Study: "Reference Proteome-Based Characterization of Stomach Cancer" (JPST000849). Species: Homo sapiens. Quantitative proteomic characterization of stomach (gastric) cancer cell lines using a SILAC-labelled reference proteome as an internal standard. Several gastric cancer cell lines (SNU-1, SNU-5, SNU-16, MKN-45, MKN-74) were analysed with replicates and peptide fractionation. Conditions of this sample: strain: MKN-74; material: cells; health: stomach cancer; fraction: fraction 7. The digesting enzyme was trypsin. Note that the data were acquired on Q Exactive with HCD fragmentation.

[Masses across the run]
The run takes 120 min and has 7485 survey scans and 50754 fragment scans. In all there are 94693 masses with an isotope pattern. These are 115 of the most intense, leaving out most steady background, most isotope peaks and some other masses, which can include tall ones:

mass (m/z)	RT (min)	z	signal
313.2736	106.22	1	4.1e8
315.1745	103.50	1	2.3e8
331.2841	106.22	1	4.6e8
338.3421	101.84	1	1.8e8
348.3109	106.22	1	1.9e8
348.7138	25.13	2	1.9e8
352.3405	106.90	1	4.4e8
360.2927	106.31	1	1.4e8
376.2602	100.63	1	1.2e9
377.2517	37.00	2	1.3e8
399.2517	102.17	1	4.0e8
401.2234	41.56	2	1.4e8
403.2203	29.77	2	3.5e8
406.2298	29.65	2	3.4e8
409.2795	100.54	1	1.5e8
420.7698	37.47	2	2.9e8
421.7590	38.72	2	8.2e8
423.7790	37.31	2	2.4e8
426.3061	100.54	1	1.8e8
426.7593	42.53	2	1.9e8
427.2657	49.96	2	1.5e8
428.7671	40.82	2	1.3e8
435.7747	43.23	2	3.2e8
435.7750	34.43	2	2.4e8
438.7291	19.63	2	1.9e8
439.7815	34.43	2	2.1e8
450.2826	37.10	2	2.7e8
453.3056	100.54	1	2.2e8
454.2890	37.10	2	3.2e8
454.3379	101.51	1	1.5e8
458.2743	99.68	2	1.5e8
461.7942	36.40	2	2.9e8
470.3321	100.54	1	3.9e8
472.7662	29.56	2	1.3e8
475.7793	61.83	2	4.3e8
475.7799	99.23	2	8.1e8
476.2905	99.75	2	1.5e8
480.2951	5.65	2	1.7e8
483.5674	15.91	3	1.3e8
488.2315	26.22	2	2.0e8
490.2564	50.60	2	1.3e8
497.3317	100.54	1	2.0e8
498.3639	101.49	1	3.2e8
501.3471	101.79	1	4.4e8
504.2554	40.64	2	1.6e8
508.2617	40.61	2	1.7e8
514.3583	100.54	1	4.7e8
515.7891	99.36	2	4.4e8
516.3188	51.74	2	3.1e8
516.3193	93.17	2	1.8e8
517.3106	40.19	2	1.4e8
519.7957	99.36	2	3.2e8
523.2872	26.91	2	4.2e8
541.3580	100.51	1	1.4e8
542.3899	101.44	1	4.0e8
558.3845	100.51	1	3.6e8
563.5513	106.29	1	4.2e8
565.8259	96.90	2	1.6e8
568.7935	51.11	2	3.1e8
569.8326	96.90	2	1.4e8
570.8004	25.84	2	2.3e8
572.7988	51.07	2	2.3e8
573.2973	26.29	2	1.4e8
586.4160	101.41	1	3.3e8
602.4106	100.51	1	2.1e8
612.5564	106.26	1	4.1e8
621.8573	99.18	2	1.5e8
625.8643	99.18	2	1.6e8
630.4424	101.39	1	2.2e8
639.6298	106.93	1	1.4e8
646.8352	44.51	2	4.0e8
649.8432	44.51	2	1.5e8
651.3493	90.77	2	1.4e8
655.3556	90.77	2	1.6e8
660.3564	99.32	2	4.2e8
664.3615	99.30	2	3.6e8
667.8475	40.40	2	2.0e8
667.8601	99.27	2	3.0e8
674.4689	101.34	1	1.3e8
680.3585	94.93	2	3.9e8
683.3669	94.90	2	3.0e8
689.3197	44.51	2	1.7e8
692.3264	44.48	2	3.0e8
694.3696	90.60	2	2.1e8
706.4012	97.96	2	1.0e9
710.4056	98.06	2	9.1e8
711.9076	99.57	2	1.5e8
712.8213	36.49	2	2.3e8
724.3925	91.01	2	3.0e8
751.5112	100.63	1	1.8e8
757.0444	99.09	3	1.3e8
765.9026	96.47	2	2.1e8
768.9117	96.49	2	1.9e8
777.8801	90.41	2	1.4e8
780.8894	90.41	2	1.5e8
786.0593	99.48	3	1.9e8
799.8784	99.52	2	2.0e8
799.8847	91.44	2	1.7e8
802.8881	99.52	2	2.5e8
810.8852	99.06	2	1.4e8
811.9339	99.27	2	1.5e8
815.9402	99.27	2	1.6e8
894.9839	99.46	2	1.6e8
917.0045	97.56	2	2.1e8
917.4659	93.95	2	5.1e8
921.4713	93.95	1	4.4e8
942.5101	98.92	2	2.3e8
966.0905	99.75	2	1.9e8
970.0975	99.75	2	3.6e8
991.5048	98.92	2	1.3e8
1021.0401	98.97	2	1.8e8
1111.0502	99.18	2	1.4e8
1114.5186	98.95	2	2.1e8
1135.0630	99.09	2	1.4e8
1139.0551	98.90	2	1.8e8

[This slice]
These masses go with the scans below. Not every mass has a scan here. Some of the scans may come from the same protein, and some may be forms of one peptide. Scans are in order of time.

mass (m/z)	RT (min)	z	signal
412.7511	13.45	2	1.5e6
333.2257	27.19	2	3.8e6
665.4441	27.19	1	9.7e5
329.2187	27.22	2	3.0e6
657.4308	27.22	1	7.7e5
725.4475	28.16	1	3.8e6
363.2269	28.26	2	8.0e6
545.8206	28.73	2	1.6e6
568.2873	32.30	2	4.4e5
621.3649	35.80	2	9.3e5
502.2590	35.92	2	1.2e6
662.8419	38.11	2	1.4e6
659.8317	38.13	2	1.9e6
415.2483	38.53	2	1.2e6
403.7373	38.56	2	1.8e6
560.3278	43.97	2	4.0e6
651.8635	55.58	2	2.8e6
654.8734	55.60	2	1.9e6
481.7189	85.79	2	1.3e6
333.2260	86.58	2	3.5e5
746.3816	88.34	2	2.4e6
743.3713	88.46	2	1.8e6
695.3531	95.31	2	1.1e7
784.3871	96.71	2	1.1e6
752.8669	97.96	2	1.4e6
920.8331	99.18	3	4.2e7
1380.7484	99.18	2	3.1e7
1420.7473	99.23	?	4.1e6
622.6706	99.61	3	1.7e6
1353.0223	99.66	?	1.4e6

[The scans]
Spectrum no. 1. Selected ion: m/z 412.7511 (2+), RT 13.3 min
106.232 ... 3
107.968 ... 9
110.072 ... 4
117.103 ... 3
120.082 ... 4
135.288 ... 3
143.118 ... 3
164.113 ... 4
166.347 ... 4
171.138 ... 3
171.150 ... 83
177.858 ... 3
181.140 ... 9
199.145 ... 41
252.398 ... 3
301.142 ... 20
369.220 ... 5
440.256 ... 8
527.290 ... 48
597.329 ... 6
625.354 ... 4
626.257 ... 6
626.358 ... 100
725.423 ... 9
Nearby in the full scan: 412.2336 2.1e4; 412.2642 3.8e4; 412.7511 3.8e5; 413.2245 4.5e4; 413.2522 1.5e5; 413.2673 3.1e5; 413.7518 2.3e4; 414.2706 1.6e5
Possible sequences:
1. VVVSASTR(+6) | 99%
Peak identities:
mz,ion
164.113,y1-NH3
171.150,a2
181.140,y1
199.145,b2
369.220,y3
440.256,y4
527.290,y5
626.358,y6
725.423,y7

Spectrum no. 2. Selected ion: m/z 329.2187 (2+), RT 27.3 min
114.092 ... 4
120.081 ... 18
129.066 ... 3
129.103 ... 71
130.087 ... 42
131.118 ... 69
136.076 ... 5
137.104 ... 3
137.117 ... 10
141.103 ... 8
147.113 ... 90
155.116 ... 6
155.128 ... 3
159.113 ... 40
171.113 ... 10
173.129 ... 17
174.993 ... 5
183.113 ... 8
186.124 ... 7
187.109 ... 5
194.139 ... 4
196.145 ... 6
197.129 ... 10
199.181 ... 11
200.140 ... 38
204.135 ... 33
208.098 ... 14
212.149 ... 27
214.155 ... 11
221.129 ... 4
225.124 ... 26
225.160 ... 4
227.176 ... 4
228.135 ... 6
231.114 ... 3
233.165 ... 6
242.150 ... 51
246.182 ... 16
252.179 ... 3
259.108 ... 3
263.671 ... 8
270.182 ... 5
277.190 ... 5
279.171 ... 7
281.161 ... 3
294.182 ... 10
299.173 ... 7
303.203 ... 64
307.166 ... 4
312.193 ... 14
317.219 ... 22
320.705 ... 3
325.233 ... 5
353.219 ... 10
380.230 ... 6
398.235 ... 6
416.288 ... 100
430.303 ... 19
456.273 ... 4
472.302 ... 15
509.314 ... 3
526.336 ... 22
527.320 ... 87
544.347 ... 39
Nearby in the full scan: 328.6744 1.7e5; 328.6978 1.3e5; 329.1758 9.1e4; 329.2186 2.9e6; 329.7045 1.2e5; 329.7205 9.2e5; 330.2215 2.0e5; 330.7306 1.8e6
Possible sequences:
1. IGALGVK | 99%
Peak identities:
mz,ion
129.066,internal GA
129.103,y1-H2O
130.087,y1-NH3
147.113,y1
171.113,b2
214.155,a3
242.150,b3
246.182,y2
270.182,internal LGV
299.173,internal GALG
303.203,y3
320.705,parent-NH3 2+
416.288,y4
527.320,y6-NH3
544.347,y6

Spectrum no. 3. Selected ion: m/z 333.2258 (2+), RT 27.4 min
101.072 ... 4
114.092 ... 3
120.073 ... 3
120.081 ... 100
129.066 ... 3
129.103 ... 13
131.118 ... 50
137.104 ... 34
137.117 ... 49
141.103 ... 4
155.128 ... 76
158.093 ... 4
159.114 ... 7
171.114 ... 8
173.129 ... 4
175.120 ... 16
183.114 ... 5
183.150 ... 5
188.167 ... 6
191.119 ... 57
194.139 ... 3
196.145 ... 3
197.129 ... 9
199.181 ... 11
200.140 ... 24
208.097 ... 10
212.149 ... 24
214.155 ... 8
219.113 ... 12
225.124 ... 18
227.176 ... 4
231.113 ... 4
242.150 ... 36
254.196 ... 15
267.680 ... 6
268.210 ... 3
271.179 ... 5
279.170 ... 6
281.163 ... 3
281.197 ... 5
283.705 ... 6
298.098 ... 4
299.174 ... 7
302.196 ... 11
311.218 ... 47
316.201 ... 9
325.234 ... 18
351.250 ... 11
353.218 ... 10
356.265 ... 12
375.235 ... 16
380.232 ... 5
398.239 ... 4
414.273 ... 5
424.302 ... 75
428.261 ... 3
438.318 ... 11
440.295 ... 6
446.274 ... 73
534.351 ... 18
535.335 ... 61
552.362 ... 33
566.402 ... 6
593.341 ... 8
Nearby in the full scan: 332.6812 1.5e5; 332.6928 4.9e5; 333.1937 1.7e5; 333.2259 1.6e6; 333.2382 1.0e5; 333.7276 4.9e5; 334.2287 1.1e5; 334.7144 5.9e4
Compared with scan 2, the neutral mass is about 8.01 Da heavier. Recurring here: that scan's b2 and b3. Shifted by that mass: that scan's y1 to 155.128, y2 to 254.196, y3 to 311.218, y4 to 424.302, y6 to 552.362.
Possible sequences:
1. IGALGVK(+8) | 99%
Peak identities:
mz,ion
137.117,y1-H2O
155.128,y1
171.114,b2
214.155,a3
242.150,b3
254.196,y2
299.174,internal GALG
311.218,y3
424.302,y4
535.335,y6-NH3
552.362,y6

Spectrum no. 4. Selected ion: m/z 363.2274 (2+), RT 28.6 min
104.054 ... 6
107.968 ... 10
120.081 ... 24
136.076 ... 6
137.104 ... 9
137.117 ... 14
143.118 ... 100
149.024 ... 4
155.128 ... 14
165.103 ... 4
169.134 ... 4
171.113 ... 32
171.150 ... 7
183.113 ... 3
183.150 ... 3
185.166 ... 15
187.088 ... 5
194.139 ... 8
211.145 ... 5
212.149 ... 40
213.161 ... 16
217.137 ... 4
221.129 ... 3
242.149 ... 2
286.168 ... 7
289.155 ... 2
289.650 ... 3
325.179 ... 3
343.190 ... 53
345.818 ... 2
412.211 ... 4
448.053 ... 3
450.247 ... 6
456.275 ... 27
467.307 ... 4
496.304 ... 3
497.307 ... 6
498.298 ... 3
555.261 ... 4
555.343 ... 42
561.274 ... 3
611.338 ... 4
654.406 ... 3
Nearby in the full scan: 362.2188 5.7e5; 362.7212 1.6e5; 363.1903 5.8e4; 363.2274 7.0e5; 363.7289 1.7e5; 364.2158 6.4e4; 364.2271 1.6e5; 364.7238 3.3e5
Possible sequences:
1. AVVLMGK(+8) | 99%
Peak identities:
mz,ion
104.054,immonium M
137.117,y1-H2O
143.118,a2
155.128,y1
171.113,b2
185.166,internal VL-CO
194.139,y2-H2O
212.149,y2
213.161,internal VL
325.179,y3-H2O
343.190,y3
456.275,y4
555.343,y5
654.406,y6

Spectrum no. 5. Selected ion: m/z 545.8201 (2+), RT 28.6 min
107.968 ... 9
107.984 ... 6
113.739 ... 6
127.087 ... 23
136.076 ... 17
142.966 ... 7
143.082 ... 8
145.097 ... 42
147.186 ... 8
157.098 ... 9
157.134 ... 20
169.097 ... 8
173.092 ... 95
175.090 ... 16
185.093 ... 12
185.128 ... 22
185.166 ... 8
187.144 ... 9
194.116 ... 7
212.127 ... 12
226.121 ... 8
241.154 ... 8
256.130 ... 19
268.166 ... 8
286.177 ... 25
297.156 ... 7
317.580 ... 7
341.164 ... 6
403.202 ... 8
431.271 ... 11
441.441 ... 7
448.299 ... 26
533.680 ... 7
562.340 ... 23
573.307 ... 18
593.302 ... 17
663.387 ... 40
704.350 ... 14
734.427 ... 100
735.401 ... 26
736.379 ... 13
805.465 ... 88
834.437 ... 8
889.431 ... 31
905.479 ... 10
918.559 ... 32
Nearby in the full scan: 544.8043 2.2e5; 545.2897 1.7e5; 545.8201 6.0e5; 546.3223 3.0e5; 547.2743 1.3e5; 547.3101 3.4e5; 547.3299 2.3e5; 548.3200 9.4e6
Possible sequences:
1. TALAATNPAVR(+6) | 99%
Peak identities:
mz,ion
143.082,internal AA
145.097,a2
157.134,internal AL-CO
169.097,internal PA
173.092,b2
185.128,internal AL
268.166,b3-H2O
286.177,b3
431.271,y4-NH3
448.299,y4
562.340,y5
663.387,y6
734.427,y7
805.465,y8

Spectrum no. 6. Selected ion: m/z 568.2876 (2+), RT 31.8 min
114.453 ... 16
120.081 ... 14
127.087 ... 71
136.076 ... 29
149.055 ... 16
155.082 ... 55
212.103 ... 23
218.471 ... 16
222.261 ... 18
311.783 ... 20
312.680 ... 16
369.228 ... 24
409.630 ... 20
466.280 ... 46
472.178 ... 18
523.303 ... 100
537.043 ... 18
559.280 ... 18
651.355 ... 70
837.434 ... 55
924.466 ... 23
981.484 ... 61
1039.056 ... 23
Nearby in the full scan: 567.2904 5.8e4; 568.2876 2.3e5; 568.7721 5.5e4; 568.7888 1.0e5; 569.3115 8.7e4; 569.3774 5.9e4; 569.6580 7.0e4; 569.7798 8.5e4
Possible sequences:
1. GPGSWQGPPPR | 99%
Peak identities:
mz,ion
127.087,a2
155.082,b2
212.103,b3
369.228,y3
466.280,y4
523.303,y5
559.280,parent-H2O 2+
651.355,y6
837.434,y7
924.466,y8
981.484,y9

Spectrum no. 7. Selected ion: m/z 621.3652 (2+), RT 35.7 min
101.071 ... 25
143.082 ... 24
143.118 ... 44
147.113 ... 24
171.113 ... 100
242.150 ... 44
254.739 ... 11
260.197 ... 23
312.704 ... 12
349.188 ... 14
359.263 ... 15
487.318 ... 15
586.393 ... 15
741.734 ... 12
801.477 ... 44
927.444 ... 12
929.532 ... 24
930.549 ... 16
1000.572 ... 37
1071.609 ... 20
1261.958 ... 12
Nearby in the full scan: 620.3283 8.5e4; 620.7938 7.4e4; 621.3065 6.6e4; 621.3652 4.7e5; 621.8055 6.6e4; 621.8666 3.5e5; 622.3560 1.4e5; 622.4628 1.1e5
Possible sequences:
1. VAAAQSQVQVLK | 99%
Peak identities:
mz,ion
101.071,immonium Q
143.082,internal AA
143.118,a2
147.113,y1
171.113,b2
242.150,b3
260.197,y2
359.263,y3
487.318,y4
586.393,y5
801.477,y7
929.532,y8
1000.572,y9
1071.609,y10

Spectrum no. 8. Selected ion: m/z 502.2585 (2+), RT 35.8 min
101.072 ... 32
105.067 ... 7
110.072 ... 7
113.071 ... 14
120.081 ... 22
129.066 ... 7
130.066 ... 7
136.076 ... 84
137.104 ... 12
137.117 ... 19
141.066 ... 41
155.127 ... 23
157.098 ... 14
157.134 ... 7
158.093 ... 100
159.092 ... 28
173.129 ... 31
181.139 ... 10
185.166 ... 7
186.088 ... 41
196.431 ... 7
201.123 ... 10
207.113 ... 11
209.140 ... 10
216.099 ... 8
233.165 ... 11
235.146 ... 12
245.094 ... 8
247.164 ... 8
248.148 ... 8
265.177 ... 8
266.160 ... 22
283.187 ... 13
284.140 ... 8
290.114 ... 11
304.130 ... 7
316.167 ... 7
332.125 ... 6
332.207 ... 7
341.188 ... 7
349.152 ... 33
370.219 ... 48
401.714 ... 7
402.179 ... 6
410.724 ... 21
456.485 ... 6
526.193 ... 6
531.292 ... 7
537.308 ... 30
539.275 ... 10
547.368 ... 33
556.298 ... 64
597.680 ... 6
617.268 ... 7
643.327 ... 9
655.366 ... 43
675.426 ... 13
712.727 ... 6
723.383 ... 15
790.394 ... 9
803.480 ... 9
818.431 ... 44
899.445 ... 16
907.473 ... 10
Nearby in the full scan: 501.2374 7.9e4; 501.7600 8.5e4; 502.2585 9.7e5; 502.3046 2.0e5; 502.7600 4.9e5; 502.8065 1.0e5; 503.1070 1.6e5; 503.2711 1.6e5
Possible sequences:
1. NAYVWSQK(+8) | 99%
Peak identities:
mz,ion
101.072,immonium Q
136.076,immonium Y
137.117,y1-H2O
155.127,y1
158.093,a2
159.092,immonium W
186.088,b2
216.099,internal SQ
265.177,y2-H2O
266.160,y2-NH3
283.187,y2
332.125,b3-NH3
349.152,b3
370.219,y3
402.179,internal WSQ
539.275,y4-NH3
556.298,y4
617.268,b5-NH3
655.366,y5
818.431,y6

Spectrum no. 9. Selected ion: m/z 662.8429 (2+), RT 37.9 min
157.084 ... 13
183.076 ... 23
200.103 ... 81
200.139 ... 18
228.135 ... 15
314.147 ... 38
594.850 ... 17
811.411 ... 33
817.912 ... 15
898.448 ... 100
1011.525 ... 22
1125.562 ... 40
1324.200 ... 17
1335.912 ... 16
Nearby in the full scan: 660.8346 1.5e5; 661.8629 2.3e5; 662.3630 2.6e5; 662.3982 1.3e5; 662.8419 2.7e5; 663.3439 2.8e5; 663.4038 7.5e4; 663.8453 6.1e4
Possible sequences:
1. AQNISSNANMLR(+6) | 90%
Peak identities:
mz,ion
183.076,b2-NH3
200.103,b2
314.147,b3
811.411,y7
898.448,y8
1011.525,y9
1125.562,y10

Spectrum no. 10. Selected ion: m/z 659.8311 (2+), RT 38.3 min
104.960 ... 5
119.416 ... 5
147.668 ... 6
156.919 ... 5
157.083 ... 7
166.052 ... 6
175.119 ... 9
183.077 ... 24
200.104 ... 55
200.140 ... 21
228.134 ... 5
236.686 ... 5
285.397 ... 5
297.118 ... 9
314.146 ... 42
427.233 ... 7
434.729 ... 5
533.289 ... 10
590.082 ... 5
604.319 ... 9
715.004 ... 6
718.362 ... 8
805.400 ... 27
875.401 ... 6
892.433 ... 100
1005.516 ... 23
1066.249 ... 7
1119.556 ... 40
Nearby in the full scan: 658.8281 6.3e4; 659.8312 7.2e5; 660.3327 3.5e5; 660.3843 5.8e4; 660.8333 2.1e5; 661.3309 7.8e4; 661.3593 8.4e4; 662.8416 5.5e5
Compared with scan 9, this peptide measures about 6.02 Da lighter. Recurring here: that scan's b2 and b3. Moved by the same mass: that scan's y7 to 805.400, y8 to 892.433, y9 to 1005.516, y10 to 1119.556.
Possible sequences:
1. AQNISSNANMLR | 99%
Peak identities:
mz,ion
175.119,y1
183.077,b2-NH3
200.104,b2
200.140,internal NI-CO
228.134,internal NI
297.118,b3-NH3
314.146,b3
427.233,b4
533.289,y4
604.319,y5
718.362,y6
805.400,y7
875.401,y8-NH3
892.433,y8
1005.516,y9
1119.556,y10

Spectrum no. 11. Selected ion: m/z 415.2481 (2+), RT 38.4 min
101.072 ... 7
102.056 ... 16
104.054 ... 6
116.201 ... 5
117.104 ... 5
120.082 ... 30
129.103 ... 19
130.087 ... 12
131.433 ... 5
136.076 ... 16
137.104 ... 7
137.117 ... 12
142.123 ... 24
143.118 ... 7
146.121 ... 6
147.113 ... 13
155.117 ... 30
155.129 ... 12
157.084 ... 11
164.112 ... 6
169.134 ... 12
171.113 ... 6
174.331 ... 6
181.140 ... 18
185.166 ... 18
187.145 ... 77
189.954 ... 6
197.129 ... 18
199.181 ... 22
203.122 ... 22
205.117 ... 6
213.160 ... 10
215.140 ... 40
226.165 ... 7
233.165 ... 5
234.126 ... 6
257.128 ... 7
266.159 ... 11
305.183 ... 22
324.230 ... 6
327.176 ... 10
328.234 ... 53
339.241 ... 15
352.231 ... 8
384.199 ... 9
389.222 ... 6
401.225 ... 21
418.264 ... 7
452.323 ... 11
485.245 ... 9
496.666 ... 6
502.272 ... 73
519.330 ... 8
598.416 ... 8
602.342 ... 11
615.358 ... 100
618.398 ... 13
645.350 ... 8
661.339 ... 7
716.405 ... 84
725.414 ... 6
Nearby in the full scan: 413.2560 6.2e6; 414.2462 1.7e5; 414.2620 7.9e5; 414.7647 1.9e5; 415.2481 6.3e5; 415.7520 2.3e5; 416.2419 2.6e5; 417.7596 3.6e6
Possible sequences:
1. ITITGYR(+6) | 99%
Peak identities:
mz,ion
136.076,immonium Y
164.112,y1-NH3
181.140,y1
187.145,a2
197.129,b2-H2O
215.140,b2
327.176,y2-NH3
384.199,y3-NH3
401.225,y3
485.245,y4-NH3
502.272,y4
615.358,y5
716.405,y6

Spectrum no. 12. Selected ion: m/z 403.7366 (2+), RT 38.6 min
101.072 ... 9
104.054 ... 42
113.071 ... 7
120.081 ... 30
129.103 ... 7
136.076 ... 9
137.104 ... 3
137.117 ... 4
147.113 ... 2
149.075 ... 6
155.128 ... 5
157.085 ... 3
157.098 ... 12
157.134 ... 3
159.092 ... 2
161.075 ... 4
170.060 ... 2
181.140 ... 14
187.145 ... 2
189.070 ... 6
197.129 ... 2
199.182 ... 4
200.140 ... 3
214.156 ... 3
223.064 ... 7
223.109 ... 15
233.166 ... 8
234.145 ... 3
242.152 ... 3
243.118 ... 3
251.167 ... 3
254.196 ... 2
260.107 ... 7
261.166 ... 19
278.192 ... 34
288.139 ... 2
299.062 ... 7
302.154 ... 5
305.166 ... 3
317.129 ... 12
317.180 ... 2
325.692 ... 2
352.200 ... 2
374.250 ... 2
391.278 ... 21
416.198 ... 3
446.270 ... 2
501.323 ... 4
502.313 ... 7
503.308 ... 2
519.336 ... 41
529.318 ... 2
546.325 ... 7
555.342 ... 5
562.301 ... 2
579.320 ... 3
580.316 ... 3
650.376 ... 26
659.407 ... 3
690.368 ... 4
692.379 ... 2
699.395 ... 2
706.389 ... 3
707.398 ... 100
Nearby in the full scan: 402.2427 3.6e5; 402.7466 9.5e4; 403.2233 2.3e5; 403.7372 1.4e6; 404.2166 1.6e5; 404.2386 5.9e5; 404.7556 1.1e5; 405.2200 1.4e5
Possible sequences:
1. VGMQIPR(+6) | 99%
Peak identities:
mz,ion
101.072,immonium Q
104.054,immonium M
129.103,a2
157.098,b2
161.075,internal GM-CO
181.140,y1
189.070,internal GM
214.156,internal QI-CO
242.152,internal QI
260.107,internal MQ
261.166,y2-NH3
278.192,y2
288.139,b3
317.129,internal GMQ
317.180,y5-NH3 2+
325.692,y5 2+
374.250,y3-NH3
391.278,y3
416.198,b4
501.323,y4-H2O
502.313,y4-NH3
519.336,y4
650.376,y5
690.368,y6-NH3
707.398,y6

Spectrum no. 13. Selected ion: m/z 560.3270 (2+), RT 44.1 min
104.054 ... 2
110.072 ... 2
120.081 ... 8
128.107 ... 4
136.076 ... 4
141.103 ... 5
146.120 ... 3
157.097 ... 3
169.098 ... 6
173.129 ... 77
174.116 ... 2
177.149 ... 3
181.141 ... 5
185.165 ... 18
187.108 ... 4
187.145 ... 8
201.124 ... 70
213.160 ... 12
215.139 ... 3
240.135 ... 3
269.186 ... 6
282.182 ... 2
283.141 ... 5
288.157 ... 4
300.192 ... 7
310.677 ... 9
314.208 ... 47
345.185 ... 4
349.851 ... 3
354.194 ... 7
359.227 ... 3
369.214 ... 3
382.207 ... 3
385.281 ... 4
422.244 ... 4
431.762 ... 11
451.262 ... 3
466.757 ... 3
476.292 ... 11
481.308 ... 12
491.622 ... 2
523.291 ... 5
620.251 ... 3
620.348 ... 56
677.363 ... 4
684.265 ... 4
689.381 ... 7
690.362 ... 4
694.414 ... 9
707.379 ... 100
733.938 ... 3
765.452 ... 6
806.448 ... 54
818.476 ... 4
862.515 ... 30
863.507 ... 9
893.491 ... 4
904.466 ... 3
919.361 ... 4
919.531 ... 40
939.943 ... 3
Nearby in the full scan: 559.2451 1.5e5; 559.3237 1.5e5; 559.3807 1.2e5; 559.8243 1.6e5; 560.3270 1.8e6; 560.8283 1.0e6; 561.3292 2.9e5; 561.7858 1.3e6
Possible sequences:
1. SILVSPTGPSR(+6) | 99%
Peak identities:
mz,ion
169.098,internal VS-H2O
173.129,a2
181.141,y1
185.165,internal LV-CO
187.108,internal VS
201.124,b2
213.160,internal LV
282.182,internal LVS-H2O
300.192,internal LVS
310.677,y6 2+
314.208,b3
345.185,y7-H2O 2+
354.194,y7 2+
422.244,y4
451.262,y9-H2O 2+
523.291,y5
620.348,y6
707.379,y7
806.448,y8
919.531,y9

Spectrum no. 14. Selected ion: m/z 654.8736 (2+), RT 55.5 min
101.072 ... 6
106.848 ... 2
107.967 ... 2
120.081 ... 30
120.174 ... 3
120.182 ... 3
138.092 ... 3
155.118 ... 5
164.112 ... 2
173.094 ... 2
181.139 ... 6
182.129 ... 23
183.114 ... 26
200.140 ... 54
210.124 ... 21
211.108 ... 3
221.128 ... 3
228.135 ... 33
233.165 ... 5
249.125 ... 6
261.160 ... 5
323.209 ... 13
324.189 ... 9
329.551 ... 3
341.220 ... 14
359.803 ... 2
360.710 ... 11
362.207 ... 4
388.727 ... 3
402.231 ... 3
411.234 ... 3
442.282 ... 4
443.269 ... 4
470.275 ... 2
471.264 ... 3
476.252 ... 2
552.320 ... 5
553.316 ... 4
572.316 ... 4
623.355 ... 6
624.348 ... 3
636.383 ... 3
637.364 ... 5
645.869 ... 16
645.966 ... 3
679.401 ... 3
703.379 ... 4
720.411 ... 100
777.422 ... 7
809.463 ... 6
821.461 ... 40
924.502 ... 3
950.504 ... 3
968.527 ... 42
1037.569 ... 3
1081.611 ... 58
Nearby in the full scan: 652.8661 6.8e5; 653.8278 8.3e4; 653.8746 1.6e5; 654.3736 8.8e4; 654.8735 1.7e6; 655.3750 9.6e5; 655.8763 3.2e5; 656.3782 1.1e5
Possible sequences:
1. QVLFTPATQAAR(+6) | 99%
Peak identities:
mz,ion
101.072,a1
120.081,immonium F
164.112,y1-NH3
173.094,internal AT
181.139,y1
200.140,a2
210.124,b2-H2O
211.108,b2-NH3
221.128,internal FT-CO
228.135,b2
233.165,internal LF-CO
249.125,internal FT
261.160,internal LF
324.189,b3-NH3
341.220,b3
360.710,y7 2+
362.207,internal LFT
402.231,y8-H2O 2+
411.234,y8 2+
470.275,b4-H2O
471.264,b4-NH3
476.252,y9-NH3 2+
552.320,y5
623.355,y6
645.869,parent-H2O 2+
703.379,y7-NH3
720.411,y7
821.461,y8
968.527,y9
1081.611,y10

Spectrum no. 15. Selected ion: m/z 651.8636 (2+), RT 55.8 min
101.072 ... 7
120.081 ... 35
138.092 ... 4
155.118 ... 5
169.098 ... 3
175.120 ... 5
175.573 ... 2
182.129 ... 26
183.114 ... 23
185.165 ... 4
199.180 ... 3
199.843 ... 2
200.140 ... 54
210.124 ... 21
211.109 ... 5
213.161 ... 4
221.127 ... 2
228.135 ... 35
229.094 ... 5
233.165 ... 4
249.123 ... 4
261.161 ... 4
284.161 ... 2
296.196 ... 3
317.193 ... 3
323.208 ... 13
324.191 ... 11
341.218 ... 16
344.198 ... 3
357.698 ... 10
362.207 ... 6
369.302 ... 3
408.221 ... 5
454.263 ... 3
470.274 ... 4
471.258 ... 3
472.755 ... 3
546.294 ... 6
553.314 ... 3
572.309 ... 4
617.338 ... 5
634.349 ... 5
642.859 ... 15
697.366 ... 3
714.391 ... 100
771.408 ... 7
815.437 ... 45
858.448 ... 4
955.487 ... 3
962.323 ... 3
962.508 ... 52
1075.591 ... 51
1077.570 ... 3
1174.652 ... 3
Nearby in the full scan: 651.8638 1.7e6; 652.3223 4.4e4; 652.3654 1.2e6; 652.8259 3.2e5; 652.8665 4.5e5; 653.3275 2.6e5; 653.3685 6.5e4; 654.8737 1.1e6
Compared with scan 14, the neutral mass is about 6.02 Da lighter. Shared peaks include scan 14's b2 and b3. Moved by the same mass, divided by the ion's charge: scan 14's y1 to 175.120, y5 to 546.294, y6 to 617.338, y7 to 714.391, y7 2+ to 357.698.
Possible sequences:
1. QVLFTPATQAAR | 99%
Peak identities:
mz,ion
101.072,a1
120.081,immonium F
169.098,internal PA
175.120,y1
185.165,internal VL-CO
200.140,a2
210.124,b2-H2O
211.109,b2-NH3
213.161,internal VL
221.127,internal FT-CO
228.135,b2
233.165,internal LF-CO
249.123,internal FT
261.161,internal LF
317.193,y3
323.208,b3-H2O
324.191,b3-NH3
341.218,b3
344.198,internal LFT-H2O
357.698,y7 2+
362.207,internal LFT
408.221,y8 2+
470.274,b4-H2O
471.258,b4-NH3
472.755,y9-H2O 2+
546.294,y5
572.309,b5-NH3
617.338,y6
642.859,parent-H2O 2+
697.366,y7-NH3
714.391,y7
815.437,y8
962.508,y9
1075.591,y10
1174.652,y11

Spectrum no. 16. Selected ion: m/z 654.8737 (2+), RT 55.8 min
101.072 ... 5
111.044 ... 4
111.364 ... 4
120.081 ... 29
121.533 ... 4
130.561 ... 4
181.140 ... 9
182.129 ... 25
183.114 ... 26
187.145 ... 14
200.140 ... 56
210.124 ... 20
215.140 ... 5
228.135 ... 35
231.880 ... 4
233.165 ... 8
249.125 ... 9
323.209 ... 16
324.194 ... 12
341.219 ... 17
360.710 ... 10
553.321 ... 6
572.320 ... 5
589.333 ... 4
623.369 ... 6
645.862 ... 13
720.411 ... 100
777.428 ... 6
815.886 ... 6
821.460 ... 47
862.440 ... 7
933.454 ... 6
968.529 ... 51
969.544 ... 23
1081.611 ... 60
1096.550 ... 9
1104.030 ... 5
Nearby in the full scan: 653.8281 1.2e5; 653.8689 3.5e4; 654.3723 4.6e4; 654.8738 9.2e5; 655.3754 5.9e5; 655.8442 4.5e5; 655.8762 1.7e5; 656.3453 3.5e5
Same precursor as scan 14 and at about the same time. Shared peaks include scan 14's b2, b3, y1, y7, y7 2+, y8, y9 and y10.
Possible sequences:
1. QVLFTPATQAAR(+6) | 99%
Peak identities:
mz,ion
101.072,a1
120.081,immonium F
181.140,y1
200.140,a2
210.124,b2-H2O
228.135,b2
249.125,internal FT
323.209,y3
324.194,b3-NH3
341.219,b3
360.710,y7 2+
589.333,b5
645.862,parent-H2O 2+
720.411,y7
821.460,y8
968.529,y9
1081.611,y10

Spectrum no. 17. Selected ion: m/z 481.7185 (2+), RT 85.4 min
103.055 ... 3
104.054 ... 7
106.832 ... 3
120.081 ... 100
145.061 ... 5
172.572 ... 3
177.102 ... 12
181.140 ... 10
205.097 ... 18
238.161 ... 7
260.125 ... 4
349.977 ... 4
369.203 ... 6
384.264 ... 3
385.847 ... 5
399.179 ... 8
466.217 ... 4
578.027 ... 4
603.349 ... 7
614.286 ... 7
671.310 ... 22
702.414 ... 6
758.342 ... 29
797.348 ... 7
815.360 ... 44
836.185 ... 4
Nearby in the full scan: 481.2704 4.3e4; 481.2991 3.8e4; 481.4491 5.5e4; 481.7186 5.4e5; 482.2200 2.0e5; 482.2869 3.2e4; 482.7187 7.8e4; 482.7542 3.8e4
Possible sequences:
1. FGSGMNMGR(+6) | 99%
Peak identities:
mz,ion
104.054,immonium M
120.081,immonium F
145.061,internal GS
177.102,a2
181.140,y1
205.097,b2
238.161,y2
369.203,y3
399.179,y8-H2O 2+
466.217,y4-NH3
614.286,y5
671.310,y6
758.342,y7
797.348,y8-H2O
815.360,y8

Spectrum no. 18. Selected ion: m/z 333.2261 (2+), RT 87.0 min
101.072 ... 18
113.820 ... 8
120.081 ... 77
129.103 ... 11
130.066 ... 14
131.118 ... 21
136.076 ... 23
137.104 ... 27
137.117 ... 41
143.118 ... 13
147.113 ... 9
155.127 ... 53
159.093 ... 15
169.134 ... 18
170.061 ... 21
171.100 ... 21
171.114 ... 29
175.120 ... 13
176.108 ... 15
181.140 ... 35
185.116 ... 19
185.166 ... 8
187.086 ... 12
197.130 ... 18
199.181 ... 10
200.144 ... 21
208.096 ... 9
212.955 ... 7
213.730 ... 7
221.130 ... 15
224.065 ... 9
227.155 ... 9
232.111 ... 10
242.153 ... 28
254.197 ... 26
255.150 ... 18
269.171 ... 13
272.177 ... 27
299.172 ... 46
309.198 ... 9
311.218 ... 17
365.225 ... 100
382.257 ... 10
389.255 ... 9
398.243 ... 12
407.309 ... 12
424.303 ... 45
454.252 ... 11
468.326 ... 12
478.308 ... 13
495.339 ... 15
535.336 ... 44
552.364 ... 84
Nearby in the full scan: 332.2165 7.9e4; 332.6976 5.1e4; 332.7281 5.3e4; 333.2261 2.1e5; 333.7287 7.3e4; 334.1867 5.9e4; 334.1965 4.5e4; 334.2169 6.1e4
Same precursor as scan 3, but 60 min later. The peaks in common include that scan's b2, b3, y1, y2, y3, y4 and y6.
Possible sequences:
1. IGALGVK(+8) | 99%
Peak identities:
mz,ion
137.117,y1-H2O
143.118,a2
155.127,y1
171.114,b2
242.153,b3
254.197,y2
299.172,internal GALG
311.218,y3
424.303,y4
478.308,y5-NH3
495.339,y5
535.336,y6-NH3
552.364,y6

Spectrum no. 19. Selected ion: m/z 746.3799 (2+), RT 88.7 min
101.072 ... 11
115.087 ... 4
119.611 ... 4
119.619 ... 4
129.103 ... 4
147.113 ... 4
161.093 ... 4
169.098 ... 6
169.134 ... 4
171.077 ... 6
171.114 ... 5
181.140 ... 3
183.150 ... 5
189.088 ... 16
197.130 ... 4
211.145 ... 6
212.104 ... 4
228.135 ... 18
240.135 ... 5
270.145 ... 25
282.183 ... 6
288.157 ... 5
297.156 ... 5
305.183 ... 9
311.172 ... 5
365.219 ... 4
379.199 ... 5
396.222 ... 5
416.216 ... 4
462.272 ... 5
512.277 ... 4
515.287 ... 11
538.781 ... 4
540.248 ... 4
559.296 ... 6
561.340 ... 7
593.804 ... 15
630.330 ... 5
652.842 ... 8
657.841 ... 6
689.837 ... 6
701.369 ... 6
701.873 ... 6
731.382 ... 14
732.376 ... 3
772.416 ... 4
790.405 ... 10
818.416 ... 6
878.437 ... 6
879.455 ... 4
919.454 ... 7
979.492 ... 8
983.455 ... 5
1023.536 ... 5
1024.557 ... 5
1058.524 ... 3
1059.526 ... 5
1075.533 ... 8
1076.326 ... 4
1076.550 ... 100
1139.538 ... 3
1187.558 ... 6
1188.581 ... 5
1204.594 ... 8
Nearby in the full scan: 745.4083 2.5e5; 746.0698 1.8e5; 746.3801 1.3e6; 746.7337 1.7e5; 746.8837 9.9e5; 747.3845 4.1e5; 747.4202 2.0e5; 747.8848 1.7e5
Possible sequences:
1. TSVQPTFTASQYR(+6) | 99%
Peak identities:
mz,ion
101.072,immonium Q
161.093,a2
171.077,b2-H2O
181.140,y1
189.088,b2
228.135,internal VQ
270.145,b3-H2O
288.157,b3
416.216,b4
538.781,y9 2+
559.296,y4
593.804,y10-H2O 2+
630.330,y5
731.382,y6
878.437,y7
979.492,y8
1059.526,y9-NH3
1076.550,y9
1204.594,y10

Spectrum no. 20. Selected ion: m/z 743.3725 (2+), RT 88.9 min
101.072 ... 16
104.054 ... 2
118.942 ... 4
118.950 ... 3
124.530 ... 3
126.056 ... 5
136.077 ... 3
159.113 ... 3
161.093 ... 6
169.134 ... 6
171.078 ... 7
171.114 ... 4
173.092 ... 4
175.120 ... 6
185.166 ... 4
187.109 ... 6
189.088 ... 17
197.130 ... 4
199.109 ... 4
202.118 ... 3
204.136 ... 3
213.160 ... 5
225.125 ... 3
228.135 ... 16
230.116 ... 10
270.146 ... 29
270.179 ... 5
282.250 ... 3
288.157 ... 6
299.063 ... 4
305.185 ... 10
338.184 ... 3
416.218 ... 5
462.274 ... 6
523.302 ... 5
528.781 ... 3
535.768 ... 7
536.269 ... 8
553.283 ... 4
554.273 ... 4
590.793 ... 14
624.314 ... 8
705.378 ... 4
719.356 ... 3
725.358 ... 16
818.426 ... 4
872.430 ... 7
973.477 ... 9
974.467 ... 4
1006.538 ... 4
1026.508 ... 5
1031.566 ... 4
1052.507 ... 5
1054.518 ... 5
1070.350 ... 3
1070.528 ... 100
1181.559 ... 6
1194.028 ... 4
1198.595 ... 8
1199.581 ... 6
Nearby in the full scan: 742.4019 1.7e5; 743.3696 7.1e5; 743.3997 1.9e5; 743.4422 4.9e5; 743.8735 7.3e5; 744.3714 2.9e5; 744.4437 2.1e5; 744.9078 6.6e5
Relative to scan 19, this peptide measures about 6.01 Da lighter. Shared peaks include scan 19's b2, b3 and b4. Shifted by that mass: scan 19's y1 to 175.120, y5 to 624.314, y6 to 725.358, y7 to 872.430, y8 to 973.477.
Possible sequences:
1. TSVQPTFTASQYR | 99%
Peak identities:
mz,ion
101.072,immonium Q
136.077,immonium Y
159.113,internal SV-CO
161.093,a2
171.078,b2-H2O
171.114,internal PT-CO
173.092,internal TA
175.120,y1
187.109,internal SV
189.088,b2
199.109,internal PT
228.135,internal VQ
270.146,b3-H2O
288.157,b3
338.184,y2
416.218,b4
535.768,y9 2+
536.269,y9 2+ isotope
590.793,y10-H2O 2+
624.314,y5
725.358,y6
872.430,y7
973.477,y8
1070.528,y9
1181.559,y10-NH3
1198.595,y10

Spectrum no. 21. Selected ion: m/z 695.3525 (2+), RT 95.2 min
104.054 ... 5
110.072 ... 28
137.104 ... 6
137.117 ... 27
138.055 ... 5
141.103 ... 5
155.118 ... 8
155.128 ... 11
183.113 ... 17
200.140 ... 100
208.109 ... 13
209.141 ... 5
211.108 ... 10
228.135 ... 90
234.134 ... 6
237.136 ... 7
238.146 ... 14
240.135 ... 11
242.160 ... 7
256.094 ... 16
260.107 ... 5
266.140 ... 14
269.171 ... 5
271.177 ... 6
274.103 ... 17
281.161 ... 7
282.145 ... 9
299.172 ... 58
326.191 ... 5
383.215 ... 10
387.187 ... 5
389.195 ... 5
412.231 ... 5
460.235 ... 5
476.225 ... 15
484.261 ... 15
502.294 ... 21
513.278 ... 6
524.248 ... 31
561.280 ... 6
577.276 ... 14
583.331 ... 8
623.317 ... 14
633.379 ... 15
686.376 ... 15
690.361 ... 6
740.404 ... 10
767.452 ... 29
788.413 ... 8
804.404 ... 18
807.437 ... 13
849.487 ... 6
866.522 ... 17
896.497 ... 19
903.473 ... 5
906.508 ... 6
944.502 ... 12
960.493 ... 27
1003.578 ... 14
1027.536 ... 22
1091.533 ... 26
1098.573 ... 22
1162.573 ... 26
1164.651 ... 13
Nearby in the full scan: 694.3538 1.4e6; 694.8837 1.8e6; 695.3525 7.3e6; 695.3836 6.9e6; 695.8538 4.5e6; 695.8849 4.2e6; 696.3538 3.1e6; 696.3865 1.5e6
Possible sequences:
1. NLAMGVNLTSM(ox)SK(+8) | 99%
Peak identities:
mz,ion
104.054,immonium M
137.117,y1-H2O
155.128,y1
200.140,a2
211.108,b2-NH3
228.135,b2
242.160,y2
260.107,internal AMG
271.177,a3
281.161,b3-H2O
282.145,b3-NH3
299.172,b3
389.195,y3
412.231,y4-CH4SO
476.225,y4
513.278,y5-CH4SO
577.276,y5
690.361,y6
740.404,y7-CH4SO
804.404,y7
896.497,y9-CH4SO
903.473,y8
960.493,y9
1027.536,y10-CH4SO
1091.533,y10
1098.573,y11-CH4SO
1162.573,y11

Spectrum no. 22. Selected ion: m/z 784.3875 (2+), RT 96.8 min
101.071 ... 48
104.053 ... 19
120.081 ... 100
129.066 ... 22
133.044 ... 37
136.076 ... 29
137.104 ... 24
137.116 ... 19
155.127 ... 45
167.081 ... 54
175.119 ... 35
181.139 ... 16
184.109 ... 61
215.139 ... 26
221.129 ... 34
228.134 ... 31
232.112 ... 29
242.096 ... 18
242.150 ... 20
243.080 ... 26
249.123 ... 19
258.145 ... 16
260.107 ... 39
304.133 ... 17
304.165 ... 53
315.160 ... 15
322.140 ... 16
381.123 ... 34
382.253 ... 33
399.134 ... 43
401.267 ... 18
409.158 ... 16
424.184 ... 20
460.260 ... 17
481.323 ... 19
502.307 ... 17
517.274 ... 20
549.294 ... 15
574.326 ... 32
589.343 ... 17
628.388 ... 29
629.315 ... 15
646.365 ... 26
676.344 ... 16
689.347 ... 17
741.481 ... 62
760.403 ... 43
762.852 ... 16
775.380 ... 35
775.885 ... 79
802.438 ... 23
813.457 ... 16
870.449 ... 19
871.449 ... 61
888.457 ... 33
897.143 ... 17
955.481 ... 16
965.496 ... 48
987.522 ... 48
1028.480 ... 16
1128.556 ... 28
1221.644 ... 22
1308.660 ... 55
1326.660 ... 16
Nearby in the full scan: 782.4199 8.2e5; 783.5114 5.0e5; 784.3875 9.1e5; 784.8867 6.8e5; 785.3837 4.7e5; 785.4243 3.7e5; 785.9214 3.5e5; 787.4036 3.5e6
Possible sequences:
1. QMSSFVQNGSTFVK(+8) | 99%
Peak identities:
mz,ion
101.071,a1
104.053,immonium M
120.081,immonium F
137.116,y1-H2O
155.127,y1
221.129,internal TF-CO
228.134,internal VQ
232.112,a2
242.096,b2-H2O
243.080,b2-NH3
249.123,internal TF
260.107,b2
322.140,internal SSF
401.267,y3
502.307,y4
589.343,y5
646.365,y6
760.403,y7
775.380,parent-H2O 2+
775.885,parent-NH3 2+
870.449,y8-H2O
871.449,y8-NH3
888.457,y8
987.522,y9
1221.644,y11
1308.660,y12

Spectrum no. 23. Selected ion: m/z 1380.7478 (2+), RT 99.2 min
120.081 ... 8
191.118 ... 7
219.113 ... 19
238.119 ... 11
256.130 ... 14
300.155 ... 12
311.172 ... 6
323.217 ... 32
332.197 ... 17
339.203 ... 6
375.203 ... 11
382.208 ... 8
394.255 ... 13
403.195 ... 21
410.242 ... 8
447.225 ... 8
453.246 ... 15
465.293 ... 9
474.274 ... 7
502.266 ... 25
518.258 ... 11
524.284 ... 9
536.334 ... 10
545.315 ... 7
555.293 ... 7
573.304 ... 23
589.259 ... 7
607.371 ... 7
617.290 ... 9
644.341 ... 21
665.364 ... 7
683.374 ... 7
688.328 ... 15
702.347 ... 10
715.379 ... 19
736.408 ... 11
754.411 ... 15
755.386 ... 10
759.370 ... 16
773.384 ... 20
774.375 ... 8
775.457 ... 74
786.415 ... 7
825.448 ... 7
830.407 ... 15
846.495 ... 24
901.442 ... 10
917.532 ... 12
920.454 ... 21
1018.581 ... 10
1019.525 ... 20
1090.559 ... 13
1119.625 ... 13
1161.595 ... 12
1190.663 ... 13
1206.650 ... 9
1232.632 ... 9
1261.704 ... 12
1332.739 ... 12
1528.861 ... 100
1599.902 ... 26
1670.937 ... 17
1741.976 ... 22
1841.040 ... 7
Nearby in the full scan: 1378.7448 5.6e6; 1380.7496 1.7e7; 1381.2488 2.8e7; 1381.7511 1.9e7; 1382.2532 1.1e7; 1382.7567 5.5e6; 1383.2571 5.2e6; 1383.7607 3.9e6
Possible sequences:
1. AFLADPSAFVAAAPVAAATTAAPAAAAAPAK(+8) | 99%
Peak identities:
mz,ion
120.081,immonium F
191.118,a2
219.113,b2
238.119,internal PSA-H2O
256.130,internal PSA
300.155,internal LAD
311.172,internal AAAP
323.217,y3
332.197,b3
339.203,internal AAPV
382.208,internal PAAAA
394.255,y4
410.242,internal PVAAA
447.225,internal FLAD
453.246,internal PAAAAA
465.293,y5
502.266,internal PSAFV
518.258,b5
536.334,y6
573.304,internal PSAFVA
607.371,y7
702.347,b7
773.384,b8
775.457,y9
846.495,y10
917.532,y11
920.454,b9
1018.581,y12
1019.525,b10
1090.559,b11
1119.625,y13
1161.595,b12
1190.663,y14
1206.650,y28-NH3 2+
1232.632,b13
1261.704,y15
1332.739,y16
1528.861,y18
1599.902,y19
1670.937,y20
1741.976,y21
1841.040,y22

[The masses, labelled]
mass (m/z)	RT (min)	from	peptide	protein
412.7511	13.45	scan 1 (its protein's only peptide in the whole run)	VVVSASTR(+6)	MRPL18 (rests on one peptide)
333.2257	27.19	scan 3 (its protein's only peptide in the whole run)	IGALGVK(+8)	KIAA1755 (rests on one peptide)
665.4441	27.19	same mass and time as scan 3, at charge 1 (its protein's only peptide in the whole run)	IGALGVK(+8)	KIAA1755 (rests on one peptide)
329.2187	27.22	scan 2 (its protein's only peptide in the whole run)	IGALGVK	KIAA1755 (rests on one peptide)
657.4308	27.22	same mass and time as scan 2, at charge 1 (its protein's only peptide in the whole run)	IGALGVK	KIAA1755 (rests on one peptide)
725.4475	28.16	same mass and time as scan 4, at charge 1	AVVLMGK(+8)	RPLP0
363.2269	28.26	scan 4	AVVLMGK(+8)	RPLP0
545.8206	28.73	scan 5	TALAATNPAVR(+6)	CKAP5
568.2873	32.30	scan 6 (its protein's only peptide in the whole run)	GPGSWQGPPPR	RNF25 (rests on one peptide)
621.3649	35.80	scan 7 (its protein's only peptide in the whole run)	VAAAQSQVQVLK	KIF7 (rests on one peptide)
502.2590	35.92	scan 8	NAYVWSQK(+8)	ARPC1A
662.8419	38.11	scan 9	AQNISSNANMLR(+6)	CKAP5
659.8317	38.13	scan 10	AQNISSNANMLR	CKAP5
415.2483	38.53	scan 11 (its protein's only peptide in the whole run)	ITITGYR(+6)	NOMO1 (or a close relative) (rests on one peptide)
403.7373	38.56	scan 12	VGMQIPR(+6)	NDUFS1
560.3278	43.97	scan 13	SILVSPTGPSR(+6)	RRP1B
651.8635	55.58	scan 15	QVLFTPATQAAR	UBR4
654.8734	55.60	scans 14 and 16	QVLFTPATQAAR(+6)	UBR4
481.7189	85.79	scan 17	FGSGMNMGR(+6)	HNRNPM
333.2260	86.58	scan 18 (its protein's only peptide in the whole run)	IGALGVK(+8)	KIAA1755 (rests on one peptide)
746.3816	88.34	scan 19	TSVQPTFTASQYR(+6)	UBR4
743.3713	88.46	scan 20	TSVQPTFTASQYR	UBR4
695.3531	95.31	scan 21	NLAMGVNLTSM(ox)SK(+8)	PCNA
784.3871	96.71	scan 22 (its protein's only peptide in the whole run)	QMSSFVQNGSTFVK(+8)	AGL (rests on one peptide)
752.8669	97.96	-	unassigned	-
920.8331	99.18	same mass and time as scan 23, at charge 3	AFLADPSAFVAAAPVAAATTAAPAAAAAPAK(+8)	RPLP0
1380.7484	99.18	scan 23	AFLADPSAFVAAAPVAAATTAAPAAAAAPAK(+8)	RPLP0
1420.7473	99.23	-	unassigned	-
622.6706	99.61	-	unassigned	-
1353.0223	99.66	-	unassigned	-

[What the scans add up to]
- Scans 4 and 23: 2 peptides of Large ribosomal subunit protein uL10 (RPLP0, P05388). These scans cover residues 51-57 and 267-297 of its 317 residues.
- Scans 5, 9 and 10: 2 peptides of Cytoskeleton-associated protein 5 (CKAP5, Q14008). These scans cover residues 762-772 and 1442-1453 of its 2032 residues.
- Scans 14, 15, 16, 19 and 20: 2 peptides of E3 ubiquitin-protein ligase UBR4 (UBR4, Q5T4S7). These scans cover residues 3845-3857 and 4131-4142 of its 5183 residues.